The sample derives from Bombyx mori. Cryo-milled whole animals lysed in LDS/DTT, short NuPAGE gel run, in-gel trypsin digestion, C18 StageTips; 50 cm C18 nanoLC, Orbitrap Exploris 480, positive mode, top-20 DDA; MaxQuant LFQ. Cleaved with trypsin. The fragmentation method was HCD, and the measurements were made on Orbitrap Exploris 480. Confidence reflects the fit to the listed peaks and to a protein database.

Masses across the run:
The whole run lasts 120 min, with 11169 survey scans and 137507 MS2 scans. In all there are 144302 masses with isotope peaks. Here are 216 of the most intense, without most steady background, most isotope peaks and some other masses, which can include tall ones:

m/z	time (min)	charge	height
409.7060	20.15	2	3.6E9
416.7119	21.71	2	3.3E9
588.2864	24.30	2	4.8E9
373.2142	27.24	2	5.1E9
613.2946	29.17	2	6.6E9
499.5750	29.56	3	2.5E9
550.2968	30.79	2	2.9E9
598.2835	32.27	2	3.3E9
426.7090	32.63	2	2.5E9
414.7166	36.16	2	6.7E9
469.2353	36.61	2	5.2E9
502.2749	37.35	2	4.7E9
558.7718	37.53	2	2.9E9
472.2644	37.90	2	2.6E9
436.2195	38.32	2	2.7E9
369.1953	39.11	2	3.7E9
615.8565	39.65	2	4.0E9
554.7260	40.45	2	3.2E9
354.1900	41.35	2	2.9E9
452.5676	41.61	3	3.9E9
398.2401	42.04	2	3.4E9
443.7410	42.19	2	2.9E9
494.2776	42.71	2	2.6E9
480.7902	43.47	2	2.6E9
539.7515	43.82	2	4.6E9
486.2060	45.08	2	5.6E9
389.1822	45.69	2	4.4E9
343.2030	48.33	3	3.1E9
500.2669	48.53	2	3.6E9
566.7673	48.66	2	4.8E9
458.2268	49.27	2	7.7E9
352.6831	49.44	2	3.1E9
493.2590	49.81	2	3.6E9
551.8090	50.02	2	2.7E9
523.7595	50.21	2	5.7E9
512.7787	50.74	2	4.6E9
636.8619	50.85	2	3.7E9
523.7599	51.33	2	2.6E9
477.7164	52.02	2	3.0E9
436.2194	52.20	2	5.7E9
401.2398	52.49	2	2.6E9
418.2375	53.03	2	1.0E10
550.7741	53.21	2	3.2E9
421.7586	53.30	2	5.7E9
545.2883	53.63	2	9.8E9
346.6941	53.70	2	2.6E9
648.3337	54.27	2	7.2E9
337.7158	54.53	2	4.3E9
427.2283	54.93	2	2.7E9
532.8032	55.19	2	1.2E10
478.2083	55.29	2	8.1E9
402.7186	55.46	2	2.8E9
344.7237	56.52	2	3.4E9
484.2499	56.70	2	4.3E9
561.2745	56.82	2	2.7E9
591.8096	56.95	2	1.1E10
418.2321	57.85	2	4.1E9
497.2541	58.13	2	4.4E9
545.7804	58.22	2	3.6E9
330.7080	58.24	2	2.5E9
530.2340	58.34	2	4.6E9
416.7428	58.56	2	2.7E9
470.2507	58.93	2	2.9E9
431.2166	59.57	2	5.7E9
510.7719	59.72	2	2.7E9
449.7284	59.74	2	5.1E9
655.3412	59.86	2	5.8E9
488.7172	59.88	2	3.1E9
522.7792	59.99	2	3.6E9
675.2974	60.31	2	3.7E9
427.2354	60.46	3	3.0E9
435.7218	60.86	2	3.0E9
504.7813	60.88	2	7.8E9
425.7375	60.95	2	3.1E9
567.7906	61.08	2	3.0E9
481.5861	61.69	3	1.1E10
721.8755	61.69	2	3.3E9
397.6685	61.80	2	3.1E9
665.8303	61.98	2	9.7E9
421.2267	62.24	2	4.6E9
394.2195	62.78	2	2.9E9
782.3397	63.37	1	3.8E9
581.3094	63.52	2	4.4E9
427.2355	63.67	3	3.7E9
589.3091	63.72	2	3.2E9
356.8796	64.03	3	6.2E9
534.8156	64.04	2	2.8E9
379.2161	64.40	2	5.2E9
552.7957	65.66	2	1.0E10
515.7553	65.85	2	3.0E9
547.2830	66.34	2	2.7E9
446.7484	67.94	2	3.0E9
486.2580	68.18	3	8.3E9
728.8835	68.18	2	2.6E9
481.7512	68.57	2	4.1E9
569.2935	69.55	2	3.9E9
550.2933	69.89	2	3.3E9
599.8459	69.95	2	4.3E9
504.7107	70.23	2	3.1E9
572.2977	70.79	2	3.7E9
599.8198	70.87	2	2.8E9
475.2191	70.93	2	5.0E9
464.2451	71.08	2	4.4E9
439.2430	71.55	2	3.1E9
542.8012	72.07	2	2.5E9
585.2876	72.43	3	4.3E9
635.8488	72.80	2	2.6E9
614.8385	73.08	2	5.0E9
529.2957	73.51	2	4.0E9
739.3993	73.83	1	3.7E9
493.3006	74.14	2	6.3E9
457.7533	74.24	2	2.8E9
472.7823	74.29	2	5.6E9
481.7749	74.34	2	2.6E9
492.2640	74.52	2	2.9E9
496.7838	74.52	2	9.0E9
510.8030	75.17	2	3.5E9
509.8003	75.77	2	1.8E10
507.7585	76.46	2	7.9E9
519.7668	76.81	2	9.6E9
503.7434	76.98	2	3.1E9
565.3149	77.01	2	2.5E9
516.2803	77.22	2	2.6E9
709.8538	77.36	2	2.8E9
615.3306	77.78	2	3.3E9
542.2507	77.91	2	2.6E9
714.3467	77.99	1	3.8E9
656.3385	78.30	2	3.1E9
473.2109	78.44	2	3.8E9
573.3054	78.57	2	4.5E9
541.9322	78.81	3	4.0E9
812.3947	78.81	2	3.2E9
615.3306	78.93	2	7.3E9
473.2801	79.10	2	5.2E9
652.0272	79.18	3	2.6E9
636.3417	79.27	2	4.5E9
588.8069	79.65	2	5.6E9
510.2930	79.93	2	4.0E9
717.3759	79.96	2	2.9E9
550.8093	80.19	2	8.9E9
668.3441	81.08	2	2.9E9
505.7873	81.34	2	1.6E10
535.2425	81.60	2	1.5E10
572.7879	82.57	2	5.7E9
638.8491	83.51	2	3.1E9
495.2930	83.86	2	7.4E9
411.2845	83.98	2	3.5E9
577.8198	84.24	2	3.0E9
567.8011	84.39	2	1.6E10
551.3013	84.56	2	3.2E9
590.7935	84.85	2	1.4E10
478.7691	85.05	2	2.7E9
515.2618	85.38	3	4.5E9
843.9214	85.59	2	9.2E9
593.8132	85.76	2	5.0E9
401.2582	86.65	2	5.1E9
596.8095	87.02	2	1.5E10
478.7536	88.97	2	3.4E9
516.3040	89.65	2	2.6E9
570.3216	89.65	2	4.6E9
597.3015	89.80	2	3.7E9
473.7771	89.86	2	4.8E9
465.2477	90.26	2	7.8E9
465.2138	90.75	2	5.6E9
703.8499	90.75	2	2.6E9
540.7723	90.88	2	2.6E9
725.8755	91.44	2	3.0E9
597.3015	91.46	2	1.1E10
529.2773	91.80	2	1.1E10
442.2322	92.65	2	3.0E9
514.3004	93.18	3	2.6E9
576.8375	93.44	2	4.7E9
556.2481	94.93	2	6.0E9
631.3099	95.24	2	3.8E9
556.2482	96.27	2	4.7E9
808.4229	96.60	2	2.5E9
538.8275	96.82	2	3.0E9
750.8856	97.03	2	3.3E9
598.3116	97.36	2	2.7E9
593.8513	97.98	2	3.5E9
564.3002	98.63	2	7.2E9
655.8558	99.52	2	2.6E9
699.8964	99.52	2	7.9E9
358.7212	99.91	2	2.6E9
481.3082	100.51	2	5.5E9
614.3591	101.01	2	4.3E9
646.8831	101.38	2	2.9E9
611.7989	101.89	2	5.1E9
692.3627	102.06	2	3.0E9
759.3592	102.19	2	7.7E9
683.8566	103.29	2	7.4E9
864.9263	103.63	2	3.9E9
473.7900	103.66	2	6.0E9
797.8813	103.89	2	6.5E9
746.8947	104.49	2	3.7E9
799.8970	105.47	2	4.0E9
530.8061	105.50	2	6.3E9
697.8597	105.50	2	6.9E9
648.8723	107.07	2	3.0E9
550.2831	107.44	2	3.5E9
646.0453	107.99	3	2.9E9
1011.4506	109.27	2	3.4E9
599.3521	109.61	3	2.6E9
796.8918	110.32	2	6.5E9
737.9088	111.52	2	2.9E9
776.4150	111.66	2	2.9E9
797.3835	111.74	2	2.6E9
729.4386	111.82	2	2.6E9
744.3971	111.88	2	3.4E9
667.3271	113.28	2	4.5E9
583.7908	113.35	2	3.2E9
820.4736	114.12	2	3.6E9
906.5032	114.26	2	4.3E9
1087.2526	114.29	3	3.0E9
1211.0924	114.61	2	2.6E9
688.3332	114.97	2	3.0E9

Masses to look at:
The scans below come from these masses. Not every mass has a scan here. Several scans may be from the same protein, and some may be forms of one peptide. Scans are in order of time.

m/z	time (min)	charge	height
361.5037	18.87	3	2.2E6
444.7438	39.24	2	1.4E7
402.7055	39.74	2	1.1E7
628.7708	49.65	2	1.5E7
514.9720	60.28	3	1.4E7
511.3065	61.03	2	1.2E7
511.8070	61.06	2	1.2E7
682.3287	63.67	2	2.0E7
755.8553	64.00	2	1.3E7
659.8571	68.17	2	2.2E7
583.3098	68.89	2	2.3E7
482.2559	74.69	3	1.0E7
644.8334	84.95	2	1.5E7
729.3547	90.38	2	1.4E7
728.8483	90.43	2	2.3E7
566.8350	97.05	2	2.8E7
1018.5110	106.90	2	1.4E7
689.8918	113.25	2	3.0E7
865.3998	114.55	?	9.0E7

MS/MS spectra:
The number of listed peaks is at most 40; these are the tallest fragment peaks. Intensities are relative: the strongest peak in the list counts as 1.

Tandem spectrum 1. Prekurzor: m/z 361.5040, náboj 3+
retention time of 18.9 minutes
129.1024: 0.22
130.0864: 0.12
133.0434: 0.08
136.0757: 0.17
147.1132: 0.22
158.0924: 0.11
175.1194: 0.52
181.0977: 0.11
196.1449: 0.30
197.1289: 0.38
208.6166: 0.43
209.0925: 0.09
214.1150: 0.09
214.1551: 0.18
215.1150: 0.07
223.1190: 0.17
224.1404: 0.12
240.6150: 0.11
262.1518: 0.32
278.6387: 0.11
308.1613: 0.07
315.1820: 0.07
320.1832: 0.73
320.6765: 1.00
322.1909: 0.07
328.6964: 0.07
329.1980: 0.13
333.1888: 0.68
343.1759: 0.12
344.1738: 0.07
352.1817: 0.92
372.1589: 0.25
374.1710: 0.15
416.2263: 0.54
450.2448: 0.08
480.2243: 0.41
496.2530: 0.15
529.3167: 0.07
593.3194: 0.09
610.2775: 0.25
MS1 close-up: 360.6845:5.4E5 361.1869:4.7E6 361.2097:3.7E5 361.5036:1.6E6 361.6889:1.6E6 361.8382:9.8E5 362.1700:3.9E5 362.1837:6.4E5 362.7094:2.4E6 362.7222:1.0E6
Assigned peaks:
y1+	175.1194
y2+	322.1909
y3+	450.2448
y4+	610.2775
y5++	374.1710
y1-NH3+	158.0924
b6-H2O++	372.1589
imm. C(cam)	133.0434
Top candidate: HTPHC(cam)QFR
Reliability: fairly high

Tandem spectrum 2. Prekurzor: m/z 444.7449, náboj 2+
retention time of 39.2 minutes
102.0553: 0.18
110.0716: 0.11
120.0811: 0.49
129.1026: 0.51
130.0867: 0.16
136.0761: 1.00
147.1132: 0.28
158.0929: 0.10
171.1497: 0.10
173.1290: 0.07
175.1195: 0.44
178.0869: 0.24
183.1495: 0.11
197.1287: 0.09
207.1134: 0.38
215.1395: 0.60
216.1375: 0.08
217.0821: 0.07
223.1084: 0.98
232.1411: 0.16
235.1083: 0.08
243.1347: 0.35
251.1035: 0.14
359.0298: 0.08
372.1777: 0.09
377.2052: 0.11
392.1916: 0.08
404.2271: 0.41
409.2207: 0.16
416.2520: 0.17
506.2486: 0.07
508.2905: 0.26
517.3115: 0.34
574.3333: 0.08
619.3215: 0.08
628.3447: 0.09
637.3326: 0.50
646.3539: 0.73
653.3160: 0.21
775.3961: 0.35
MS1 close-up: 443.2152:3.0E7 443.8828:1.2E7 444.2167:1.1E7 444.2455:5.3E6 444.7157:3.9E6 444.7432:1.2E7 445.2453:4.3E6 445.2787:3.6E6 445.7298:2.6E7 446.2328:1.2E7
Assigned peaks:
y1+	175.1195
y4+	404.2271
y5+	517.3115
y6+	646.3539
y7+	775.3961
b2+	243.1347
b3+	372.1777
y1-NH3+	158.0929
y6-H2O+	628.3447
a2+	215.1395
imm. E	102.0553
Top candidate: LEELGATR
Reliability: high

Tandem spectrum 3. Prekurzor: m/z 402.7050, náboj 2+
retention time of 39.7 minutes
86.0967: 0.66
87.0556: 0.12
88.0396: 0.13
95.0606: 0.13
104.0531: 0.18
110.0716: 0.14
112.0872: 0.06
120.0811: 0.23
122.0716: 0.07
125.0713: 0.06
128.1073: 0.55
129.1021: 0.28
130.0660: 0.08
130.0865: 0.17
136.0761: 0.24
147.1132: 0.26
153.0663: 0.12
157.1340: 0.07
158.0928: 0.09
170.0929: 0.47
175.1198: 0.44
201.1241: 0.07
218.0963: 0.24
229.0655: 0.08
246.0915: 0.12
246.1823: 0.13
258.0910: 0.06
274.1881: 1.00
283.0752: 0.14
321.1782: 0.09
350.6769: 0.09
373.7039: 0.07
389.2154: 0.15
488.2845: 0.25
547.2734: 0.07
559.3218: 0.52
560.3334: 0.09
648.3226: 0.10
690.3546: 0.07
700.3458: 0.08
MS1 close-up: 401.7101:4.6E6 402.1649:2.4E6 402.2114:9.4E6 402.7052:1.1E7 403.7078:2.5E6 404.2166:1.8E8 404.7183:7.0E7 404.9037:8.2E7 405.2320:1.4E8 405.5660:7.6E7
Assigned peaks:
y1+	175.1198
y2+	274.1881
y3+	389.2154
y4+	488.2845
y5+	559.3218
b2+	246.0915
y1-NH3+	158.0928
b2-NH3+	229.0655
a1+	87.0556
a2+	218.0963
imm. D	88.0396
imm. M	104.0531
imm. R-NH3	112.0872
Top candidate: NMAVDVR
Reliability: high

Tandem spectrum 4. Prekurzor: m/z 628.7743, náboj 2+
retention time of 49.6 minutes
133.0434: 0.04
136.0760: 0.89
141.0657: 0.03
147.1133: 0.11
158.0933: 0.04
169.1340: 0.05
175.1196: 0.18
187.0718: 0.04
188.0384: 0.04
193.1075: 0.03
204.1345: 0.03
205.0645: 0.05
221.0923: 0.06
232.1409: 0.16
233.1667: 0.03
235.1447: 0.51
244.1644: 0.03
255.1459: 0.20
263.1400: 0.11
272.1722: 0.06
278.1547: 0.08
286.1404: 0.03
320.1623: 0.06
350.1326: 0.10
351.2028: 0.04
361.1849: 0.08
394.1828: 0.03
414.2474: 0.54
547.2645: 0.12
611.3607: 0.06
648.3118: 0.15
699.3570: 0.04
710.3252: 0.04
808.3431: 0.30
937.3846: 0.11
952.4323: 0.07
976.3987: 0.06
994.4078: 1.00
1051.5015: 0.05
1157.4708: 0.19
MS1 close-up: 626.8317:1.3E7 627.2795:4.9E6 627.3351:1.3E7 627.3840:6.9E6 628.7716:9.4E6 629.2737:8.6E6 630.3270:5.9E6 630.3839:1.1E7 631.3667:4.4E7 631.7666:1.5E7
Assigned peaks:
y1+	175.1196
y2+	232.1409
y3+	361.1849
y4+	547.2645
y5+	648.3118
y6+	808.3431
y7+	937.3846
y8+	994.4078
y9+	1157.4708
b2+	263.1400
b3+	320.1623
y1-NH3+	158.0933
y8-H2O+	976.3987
a2+	235.1447
internal-GE	187.0718
internal-YG	221.0923
imm. C(cam)	133.0434
imm. Y	136.0760
Top candidate: VYGEC(cam)TWEGR
Reliability: high

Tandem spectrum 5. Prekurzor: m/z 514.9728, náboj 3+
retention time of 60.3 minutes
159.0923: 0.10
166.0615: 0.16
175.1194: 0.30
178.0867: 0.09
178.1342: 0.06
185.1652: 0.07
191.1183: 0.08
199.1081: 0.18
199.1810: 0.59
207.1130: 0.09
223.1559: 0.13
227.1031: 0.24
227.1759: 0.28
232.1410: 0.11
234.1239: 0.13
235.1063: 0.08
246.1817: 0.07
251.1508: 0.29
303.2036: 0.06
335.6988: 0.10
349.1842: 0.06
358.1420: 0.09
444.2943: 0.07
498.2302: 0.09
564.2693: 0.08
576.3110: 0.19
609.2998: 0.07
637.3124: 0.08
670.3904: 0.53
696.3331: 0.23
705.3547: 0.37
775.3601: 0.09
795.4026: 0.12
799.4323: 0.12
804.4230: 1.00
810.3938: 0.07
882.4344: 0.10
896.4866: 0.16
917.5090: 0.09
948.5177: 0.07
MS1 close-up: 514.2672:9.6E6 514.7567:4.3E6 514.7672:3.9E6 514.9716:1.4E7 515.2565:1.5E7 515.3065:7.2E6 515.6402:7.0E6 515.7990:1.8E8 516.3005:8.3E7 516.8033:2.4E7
Assigned peaks:
y2+	246.1817
b2+	251.1508
a2+	223.1559
Top candidate: LHPETVHITAVVVK
Reliability: low
Probably mixed in: LIVENLSSR (2+, m/z 515.80): y1+ 175.1194, b2+ 227.1759, y3+ 349.1842, y5+ 576.3110, y6+ 705.3547, y7+ 804.4230, y8+ 917.5090

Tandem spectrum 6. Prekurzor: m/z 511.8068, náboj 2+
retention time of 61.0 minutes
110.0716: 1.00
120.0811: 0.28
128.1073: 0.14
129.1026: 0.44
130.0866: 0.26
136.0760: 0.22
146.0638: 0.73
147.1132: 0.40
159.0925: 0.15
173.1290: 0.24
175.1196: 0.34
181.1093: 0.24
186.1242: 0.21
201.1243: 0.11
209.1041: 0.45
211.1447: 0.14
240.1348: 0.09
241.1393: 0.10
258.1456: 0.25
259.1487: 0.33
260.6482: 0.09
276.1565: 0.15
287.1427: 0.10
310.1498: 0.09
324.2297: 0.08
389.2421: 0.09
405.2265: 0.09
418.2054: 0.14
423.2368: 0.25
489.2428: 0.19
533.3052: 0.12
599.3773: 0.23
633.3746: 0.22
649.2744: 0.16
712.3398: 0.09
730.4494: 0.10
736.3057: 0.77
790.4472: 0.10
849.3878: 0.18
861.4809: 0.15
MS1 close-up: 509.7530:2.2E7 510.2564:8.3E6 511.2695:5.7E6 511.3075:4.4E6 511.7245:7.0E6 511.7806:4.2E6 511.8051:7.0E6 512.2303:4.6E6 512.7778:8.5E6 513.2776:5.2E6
Assigned peaks:
y1+	147.1132
y2+	276.1565
y3+	389.2421
y5+	599.3773
b2+	209.1041
b3+	310.1498
b4+	423.2368
b5++	260.6482
b6+	633.3746
y1-H2O+	129.1026
y1-NH3+	130.0866
y2-H2O+	258.1456
b4-H2O+	405.2265
a2+	181.1093
internal-LP	211.1447
internal-LPL	324.2297
imm. H	110.0716
Top candidate: HATLPLLEK at M+1
Reliability: high

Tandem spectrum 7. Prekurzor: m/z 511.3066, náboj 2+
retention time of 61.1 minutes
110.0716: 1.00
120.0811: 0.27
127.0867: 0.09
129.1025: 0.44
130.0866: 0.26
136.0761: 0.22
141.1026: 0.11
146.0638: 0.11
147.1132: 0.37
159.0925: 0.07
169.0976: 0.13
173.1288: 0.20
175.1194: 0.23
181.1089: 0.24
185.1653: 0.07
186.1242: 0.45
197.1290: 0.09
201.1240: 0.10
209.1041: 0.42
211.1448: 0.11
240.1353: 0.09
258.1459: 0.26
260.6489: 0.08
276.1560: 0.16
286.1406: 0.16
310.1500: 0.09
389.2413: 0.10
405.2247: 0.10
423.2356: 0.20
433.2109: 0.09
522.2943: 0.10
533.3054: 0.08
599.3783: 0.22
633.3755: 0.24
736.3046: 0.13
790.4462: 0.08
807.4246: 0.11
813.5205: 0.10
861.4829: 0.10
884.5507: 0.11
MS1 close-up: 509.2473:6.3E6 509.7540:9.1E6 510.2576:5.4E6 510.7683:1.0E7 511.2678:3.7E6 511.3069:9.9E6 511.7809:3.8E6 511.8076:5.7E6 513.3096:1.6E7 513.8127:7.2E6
Assigned peaks:
y1+	147.1132
y2+	276.1560
y3+	389.2413
y5+	599.3783
y8+	884.5507
b2+	209.1041
b3+	310.1500
b4+	423.2356
b5++	260.6489
b6+	633.3755
y1-H2O+	129.1025
y1-NH3+	130.0866
y2-H2O+	258.1459
b4-H2O+	405.2247
a2+	181.1089
internal-LP	211.1448
imm. H	110.0716
Top candidate: HATLPLLEK
Reliability: high

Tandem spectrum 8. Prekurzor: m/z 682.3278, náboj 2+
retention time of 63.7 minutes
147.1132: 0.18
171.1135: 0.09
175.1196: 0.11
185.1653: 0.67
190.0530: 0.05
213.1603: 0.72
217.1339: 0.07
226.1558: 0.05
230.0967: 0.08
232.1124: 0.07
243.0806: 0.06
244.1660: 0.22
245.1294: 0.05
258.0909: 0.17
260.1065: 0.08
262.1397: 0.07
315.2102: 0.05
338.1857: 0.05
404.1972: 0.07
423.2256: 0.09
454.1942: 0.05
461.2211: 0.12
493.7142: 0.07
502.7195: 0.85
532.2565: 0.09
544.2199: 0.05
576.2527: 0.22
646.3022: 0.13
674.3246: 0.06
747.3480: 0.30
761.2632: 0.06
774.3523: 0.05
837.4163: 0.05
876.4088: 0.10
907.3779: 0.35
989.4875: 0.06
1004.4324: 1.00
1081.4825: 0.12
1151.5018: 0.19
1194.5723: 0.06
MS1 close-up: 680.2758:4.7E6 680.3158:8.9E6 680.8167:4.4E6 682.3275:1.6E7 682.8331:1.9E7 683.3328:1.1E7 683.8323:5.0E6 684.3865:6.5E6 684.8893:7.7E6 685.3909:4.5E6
Assigned peaks:
y1+	147.1132
y2+	244.1660
y3+	404.1972
y4+	461.2211
y5+	532.2565
y6+	646.3022
y7+	747.3480
y8+	907.3779
y8++	454.1942
y9+	1004.4324
y9++	502.7195
y10+	1151.5018
y10++	576.2527
b2+	213.1603
y2-H2O+	226.1558
y9-H2O++	493.7142
a2+	185.1653
internal-FP-CO	217.1339
internal-PC(cam)-CO	230.0967
internal-FP	245.1294
internal-PC(cam)	258.0909
internal-PC(cam)TNA	544.2199
Top candidate: VLFPC(cam)TNAGC(cam)PK
Reliability: high

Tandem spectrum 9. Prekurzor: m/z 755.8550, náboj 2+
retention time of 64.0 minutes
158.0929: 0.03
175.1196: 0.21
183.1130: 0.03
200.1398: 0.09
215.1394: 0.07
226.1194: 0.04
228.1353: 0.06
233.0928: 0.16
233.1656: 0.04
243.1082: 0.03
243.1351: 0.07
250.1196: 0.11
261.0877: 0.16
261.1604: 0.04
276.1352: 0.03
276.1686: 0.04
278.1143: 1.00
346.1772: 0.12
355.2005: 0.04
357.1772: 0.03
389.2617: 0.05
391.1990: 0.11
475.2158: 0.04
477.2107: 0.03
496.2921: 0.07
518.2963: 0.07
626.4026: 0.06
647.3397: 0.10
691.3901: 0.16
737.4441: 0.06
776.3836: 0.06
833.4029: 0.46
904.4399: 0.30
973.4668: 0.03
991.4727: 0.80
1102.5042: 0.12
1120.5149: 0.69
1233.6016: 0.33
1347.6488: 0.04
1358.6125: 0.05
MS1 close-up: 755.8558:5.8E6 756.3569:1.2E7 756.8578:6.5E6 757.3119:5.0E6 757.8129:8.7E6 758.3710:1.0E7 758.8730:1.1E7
Assigned peaks:
y1+	175.1196
y2+	276.1686
y4+	518.2963
y5+	647.3397
y6+	776.3836
y7+	833.4029
y8+	904.4399
y9+	991.4727
y10+	1120.5149
y11+	1233.6016
y12+	1347.6488
b2+	278.1143
b3+	391.1990
y1-NH3+	158.0929
y9-H2O+	973.4668
y10-H2O+	1102.5042
b2-NH3+	261.0877
a2+	250.1196
internal-NI-CO	200.1398
internal-LT	215.1394
internal-NI	228.1353
internal-IE	243.1351
internal-NIE	357.1772
Top candidate: YNIESAGEEELTR
Reliability: high

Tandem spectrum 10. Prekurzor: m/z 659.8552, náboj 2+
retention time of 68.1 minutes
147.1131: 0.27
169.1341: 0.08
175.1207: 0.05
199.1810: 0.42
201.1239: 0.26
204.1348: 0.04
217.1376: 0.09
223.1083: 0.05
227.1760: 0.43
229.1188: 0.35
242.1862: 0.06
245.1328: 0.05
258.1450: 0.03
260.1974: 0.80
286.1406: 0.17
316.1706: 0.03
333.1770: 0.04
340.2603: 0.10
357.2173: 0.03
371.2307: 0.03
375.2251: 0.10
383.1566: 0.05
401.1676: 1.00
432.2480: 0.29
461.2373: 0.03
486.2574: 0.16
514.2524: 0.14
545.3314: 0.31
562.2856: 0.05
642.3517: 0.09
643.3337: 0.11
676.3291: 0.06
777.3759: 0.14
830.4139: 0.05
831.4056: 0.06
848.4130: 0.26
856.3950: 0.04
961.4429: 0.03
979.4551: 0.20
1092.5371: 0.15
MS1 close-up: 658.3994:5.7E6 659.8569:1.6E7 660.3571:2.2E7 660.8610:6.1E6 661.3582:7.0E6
Assigned peaks:
y1+	147.1131
y2+	204.1348
y3+	333.1770
y4+	461.2373
y5+	562.2856
y6+	676.3291
y7+	777.3759
y8+	848.4130
y9+	979.4551
y10+	1092.5371
b2+	227.1760
b3+	340.2603
y9-H2O+	961.4429
a2+	199.1810
internal-LMA	316.1706
Top candidate: LLLMATNTQEGK
Reliability: high

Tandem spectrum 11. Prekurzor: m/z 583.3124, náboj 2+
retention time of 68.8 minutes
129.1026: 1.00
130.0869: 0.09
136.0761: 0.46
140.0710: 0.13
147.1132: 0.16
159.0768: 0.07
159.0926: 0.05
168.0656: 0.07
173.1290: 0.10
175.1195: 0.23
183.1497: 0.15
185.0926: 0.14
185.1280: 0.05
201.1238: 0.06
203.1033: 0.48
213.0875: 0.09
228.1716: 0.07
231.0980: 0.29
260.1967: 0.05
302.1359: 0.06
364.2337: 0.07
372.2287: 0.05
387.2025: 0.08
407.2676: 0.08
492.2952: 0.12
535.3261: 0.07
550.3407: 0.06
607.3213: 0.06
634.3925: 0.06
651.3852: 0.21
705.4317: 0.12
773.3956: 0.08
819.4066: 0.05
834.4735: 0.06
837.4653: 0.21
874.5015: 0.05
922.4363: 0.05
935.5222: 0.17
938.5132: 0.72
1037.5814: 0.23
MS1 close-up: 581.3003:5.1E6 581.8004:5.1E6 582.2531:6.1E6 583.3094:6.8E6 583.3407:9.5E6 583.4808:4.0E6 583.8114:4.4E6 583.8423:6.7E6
Assigned peaks:
y1+	147.1132
y2+	260.1967
y3+	407.2676
y4+	535.3261
y5+	634.3925
y6+	705.4317
y7+	834.4735
y8+	935.5222
b2+	231.0980
y1-H2O+	129.1026
y1-NH3+	130.0869
b2-H2O+	213.0875
a2+	203.1033
internal-TEA	302.1359
Top candidate: TETEAVQFLK
Reliability: high
Probably mixed in: KVTWTVLYR (2+, m/z 583.34): y1+ 175.1195, b2+ 228.1716, y5+ 651.3852, y6+ 837.4653, y7+ 938.5132, y8+ 1037.5814

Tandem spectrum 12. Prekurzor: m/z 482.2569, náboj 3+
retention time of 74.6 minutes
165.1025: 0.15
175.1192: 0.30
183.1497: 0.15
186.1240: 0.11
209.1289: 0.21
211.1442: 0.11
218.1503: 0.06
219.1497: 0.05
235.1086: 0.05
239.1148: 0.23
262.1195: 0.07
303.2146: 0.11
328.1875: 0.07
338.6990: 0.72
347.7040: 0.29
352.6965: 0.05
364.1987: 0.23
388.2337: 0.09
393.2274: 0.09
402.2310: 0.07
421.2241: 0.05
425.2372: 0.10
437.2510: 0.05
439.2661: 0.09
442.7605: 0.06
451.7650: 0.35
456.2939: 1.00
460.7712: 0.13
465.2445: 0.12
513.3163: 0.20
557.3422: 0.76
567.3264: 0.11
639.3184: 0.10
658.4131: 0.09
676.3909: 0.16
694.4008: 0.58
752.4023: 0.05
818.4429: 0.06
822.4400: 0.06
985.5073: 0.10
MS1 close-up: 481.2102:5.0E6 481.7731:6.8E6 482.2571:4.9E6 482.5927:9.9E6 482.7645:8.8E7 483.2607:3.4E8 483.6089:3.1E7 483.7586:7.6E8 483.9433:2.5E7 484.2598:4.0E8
Assigned peaks:
y1+	175.1192
y2+	303.2146
y5+	694.4008
y5++	347.7040
y6+	822.4400
y7+	985.5073
y5-H2O+	676.3909
y5-H2O++	338.6990
a2+	219.1497
Top candidate: VFNVYQIYDKR
Reliability: low

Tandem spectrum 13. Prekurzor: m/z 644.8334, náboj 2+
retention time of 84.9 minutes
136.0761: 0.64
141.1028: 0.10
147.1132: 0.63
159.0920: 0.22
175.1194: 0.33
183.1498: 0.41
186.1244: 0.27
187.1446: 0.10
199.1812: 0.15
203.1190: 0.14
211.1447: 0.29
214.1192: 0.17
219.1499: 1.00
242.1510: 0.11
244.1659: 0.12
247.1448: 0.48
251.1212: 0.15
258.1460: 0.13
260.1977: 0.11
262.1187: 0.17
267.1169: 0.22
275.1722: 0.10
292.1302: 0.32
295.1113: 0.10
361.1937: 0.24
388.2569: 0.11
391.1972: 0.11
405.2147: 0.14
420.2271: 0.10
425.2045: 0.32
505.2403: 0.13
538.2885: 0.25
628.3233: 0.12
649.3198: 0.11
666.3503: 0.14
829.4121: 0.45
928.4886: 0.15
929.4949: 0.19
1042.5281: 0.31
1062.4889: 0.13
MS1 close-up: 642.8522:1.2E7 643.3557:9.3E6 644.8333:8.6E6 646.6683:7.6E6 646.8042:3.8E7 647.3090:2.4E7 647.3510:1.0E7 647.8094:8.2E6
Assigned peaks:
y1+	147.1132
y3+	425.2045
y4+	538.2885
y5+	666.3503
y6+	829.4121
y7+	928.4886
y8+	1042.5281
b2+	247.1448
y5-NH3+	649.3198
a2+	219.1499
internal-NV-CO	186.1244
internal-NV	214.1192
internal-QI	242.1510
internal-FN	262.1187
internal-YQ	292.1302
internal-VYQ	391.1972
internal-YQI	405.2147
internal-NVYQ	505.2403
imm. Y	136.0761
Top candidate: VFNVYQIYDK
Reliability: high

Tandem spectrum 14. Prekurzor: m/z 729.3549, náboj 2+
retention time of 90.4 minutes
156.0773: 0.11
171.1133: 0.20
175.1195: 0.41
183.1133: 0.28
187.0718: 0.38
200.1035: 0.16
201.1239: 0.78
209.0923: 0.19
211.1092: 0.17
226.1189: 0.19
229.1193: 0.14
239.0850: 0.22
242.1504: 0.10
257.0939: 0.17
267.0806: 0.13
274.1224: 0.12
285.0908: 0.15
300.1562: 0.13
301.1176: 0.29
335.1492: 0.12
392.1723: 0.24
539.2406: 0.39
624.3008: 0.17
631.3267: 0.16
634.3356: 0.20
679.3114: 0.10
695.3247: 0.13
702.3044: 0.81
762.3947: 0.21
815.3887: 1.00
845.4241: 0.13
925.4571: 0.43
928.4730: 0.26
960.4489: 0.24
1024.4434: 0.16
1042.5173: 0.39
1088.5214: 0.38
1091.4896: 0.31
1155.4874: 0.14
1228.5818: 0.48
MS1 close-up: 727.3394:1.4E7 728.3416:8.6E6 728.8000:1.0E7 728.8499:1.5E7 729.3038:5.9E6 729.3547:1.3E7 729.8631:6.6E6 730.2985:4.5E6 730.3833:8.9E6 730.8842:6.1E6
Assigned peaks:
y1+	175.1195
y2+	335.1492
y3+	392.1723
y4+	539.2406
y5+	702.3044
y6+	815.3887
y7+	928.4730
y8+	1042.5173
y10+	1228.5818
b2+	229.1193
b2-H2O+	211.1092
b6-H2O+	624.3008
a2+	201.1239
internal-GE	187.0718
internal-GEN	301.1176
Top candidate: EVGENILYFGC(cam)R at M+1
Reliability: high

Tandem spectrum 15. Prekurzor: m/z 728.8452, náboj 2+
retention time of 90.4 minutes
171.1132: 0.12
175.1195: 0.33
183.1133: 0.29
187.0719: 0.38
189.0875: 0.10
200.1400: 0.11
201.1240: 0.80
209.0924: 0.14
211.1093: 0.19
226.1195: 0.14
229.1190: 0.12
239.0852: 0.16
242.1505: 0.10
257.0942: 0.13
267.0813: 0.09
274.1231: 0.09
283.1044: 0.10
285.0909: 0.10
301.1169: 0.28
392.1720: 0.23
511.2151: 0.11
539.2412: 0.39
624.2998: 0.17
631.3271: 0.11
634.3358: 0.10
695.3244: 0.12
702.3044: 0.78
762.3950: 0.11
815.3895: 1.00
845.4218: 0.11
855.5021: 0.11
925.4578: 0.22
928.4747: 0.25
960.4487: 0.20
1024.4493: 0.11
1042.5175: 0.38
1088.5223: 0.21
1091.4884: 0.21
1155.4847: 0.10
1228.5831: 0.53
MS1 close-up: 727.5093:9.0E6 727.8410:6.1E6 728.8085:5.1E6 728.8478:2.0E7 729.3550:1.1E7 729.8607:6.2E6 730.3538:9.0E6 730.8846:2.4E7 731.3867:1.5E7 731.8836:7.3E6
Assigned peaks:
y1+	175.1195
y3+	392.1720
y4+	539.2412
y5+	702.3044
y6+	815.3895
y7+	928.4747
y8+	1042.5175
y10+	1228.5831
b2+	229.1190
b2-H2O+	211.1093
b5-H2O+	511.2151
b6-H2O+	624.2998
a2+	201.1240
internal-GE	187.0719
internal-GEN-H2O	283.1044
internal-GEN	301.1169
Top candidate: EVGENILYFGC(cam)R
Reliability: fairly high

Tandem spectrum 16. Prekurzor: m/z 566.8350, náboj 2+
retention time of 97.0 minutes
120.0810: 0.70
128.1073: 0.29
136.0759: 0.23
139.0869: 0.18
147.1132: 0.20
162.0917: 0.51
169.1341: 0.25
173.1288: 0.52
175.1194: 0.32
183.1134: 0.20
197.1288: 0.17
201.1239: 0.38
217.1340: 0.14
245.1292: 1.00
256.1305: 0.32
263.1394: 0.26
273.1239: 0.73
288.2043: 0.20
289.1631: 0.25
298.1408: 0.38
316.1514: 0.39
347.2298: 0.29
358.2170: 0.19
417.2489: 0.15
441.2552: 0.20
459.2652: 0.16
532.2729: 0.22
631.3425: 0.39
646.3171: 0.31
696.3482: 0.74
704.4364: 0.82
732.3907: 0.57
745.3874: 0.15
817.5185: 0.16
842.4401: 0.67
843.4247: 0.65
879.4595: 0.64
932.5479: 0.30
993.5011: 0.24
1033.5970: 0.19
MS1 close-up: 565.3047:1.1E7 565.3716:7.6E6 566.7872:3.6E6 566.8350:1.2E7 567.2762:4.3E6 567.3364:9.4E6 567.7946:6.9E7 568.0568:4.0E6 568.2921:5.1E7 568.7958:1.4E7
Assigned peaks:
y1+	147.1132
y3+	347.2298
y6+	704.4364
y7+	817.5185
y8+	932.5479
y9+	1033.5970
b2+	201.1239
b3+	316.1514
b2-H2O+	183.1134
b3-H2O+	298.1408
a2+	173.1288
internal-PFIT	459.2652
imm. F	120.0810
Top candidate: VTDLPFITVK
Reliability: high

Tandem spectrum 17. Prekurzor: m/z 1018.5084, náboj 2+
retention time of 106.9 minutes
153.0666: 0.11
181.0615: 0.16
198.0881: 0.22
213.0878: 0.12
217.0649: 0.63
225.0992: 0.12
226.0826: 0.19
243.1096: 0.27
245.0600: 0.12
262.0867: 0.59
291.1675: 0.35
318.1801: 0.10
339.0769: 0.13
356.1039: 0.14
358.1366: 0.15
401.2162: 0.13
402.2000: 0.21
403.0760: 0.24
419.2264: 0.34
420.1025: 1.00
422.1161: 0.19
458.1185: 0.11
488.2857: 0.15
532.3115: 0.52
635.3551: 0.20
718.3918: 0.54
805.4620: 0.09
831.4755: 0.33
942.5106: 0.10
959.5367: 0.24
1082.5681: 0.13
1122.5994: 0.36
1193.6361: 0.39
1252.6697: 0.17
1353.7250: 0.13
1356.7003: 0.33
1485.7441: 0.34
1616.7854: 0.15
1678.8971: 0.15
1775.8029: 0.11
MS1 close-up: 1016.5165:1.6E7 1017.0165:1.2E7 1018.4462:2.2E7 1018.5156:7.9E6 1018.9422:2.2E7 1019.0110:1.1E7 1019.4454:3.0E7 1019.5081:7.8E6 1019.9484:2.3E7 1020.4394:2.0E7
Assigned peaks:
y3+	318.1801
y5+	488.2857
y6+	635.3551
y8+	805.4620
y10+	1082.5681
y12+	1252.6697
y13+	1353.7250
y16+	1678.8971
b2+	243.1096
b3+	358.1366
b2-H2O+	225.0992
b2-NH3+	226.0826
Top candidate: NQDPDLTGLNYAVFGLGNK
Reliability: high
Probably mixed in: M(ox)NC(cam)MEYAYQLWLQGSK (2+, m/z 1019.44): b2+ 262.0867, y3+ 291.1675, y4+ 419.2264, b3+ 422.1161, y5+ 532.3115, y6+ 718.3918, y7+ 831.4755, y8+ 959.5367, y9+ 1122.5994, y10+ 1193.6361, y11+ 1356.7003, y12+ 1485.7441, y13+ 1616.7854

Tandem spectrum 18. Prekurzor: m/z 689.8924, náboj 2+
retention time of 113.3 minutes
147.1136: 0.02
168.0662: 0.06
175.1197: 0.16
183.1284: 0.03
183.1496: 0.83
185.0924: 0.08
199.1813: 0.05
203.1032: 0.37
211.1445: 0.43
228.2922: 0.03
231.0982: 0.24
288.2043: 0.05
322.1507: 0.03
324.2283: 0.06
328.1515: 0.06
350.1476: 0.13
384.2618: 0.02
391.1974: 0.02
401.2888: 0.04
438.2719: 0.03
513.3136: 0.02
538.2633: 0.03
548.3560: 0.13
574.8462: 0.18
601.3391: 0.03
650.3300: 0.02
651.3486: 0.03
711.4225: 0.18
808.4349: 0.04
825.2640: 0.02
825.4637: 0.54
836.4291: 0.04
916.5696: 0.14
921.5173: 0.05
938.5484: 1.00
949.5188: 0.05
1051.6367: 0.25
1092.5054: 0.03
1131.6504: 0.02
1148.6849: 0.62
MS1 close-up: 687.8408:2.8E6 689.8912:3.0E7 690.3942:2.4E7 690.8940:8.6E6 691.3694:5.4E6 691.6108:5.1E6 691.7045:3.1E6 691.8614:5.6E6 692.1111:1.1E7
Assigned peaks:
y1+	175.1197
y2+	288.2043
y3+	401.2888
y4+	548.3560
y5+	711.4225
y6+	825.4637
y7+	938.5484
y8+	1051.6367
y9+	1148.6849
y9++	574.8462
b2+	231.0982
b3+	328.1515
y3-NH3+	384.2618
y6-NH3+	808.4349
y7-NH3+	921.5173
y9-NH3+	1131.6504
a2+	203.1032
internal-PI-CO	183.1496
internal-PI	211.1445
internal-PIL	324.2283
internal-LNY	391.1974
internal-PILN	438.2719
internal-PILNY	601.3391
Top candidate: TEPILNYFLLR
Reliability: high

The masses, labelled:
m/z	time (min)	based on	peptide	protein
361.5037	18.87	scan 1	HTPHC(cam)QFR	E3 ubiquitin-protein ligase Sina-like RING finger domain-containing protein (A0A8R1WLF7)
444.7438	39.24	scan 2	LEELGATR	bCPR
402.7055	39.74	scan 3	NMAVDVR	bCPR
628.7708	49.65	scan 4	VYGEC(cam)TWEGR	E3 ubiquitin-protein ligase Sina-like RING finger domain-containing protein (A0A8R1WLF7)
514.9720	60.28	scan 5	LHPETVHITAVVVK (uncertain)	bCPR, if the peptide is right
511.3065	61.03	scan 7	HATLPLLEK	E3 ubiquitin-protein ligase Sina-like RING finger domain-containing protein (A0A8R1WLF7)
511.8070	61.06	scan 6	HATLPLLEK at M+1	E3 ubiquitin-protein ligase Sina-like RING finger domain-containing protein (A0A8R1WLF7)
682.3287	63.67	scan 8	VLFPC(cam)TNAGC(cam)PK	E3 ubiquitin-protein ligase Sina-like RING finger domain-containing protein (A0A8R1WLF7)
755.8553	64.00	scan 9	YNIESAGEEELTR	bCPR
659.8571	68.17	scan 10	LLLMATNTQEGK	bCPR
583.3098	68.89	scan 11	TETEAVQFLK	bCPR
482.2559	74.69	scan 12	VFNVYQIYDKR (uncertain)	E3 ubiquitin-protein ligase Sina-like RING finger domain-containing protein (A0A8R1WLF7), if the peptide is right
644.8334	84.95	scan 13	VFNVYQIYDK	E3 ubiquitin-protein ligase Sina-like RING finger domain-containing protein (A0A8R1WLF7)
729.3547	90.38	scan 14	EVGENILYFGC(cam)R at M+1	bCPR
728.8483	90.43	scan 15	EVGENILYFGC(cam)R	bCPR
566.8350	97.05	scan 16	VTDLPFITVK	E3 ubiquitin-protein ligase Sina-like RING finger domain-containing protein (A0A8R1WLF7)
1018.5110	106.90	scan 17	NQDPDLTGLNYAVFGLGNK	bCPR
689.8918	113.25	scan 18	TEPILNYFLLR	E3 ubiquitin-protein ligase Sina-like RING finger domain-containing protein (A0A8R1WLF7)
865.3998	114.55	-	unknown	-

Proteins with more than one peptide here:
- Scans 1, 4, 6, 7, 8, 13, 16 and 18: 7 peptides of E3 ubiquitin-protein ligase Sina-like RING finger domain-containing protein (A0A8R1WLF7). These scans cover residues 94-122, 131-140, 156-165, 173-183 and 188-197 of its 303 residues. Scan 12 may belong here too.
- Scans 2, 3, 9, 10, 11, 14, 15 and 17: 7 peptides of NADPH--cytochrome P450 reductase (bCPR, Q9NKV3). These scans cover residues 167-185, 201-208, 240-252, 413-424, 566-577, 644-650 and 664-673 of its 687 residues. Scan 5 may belong here too.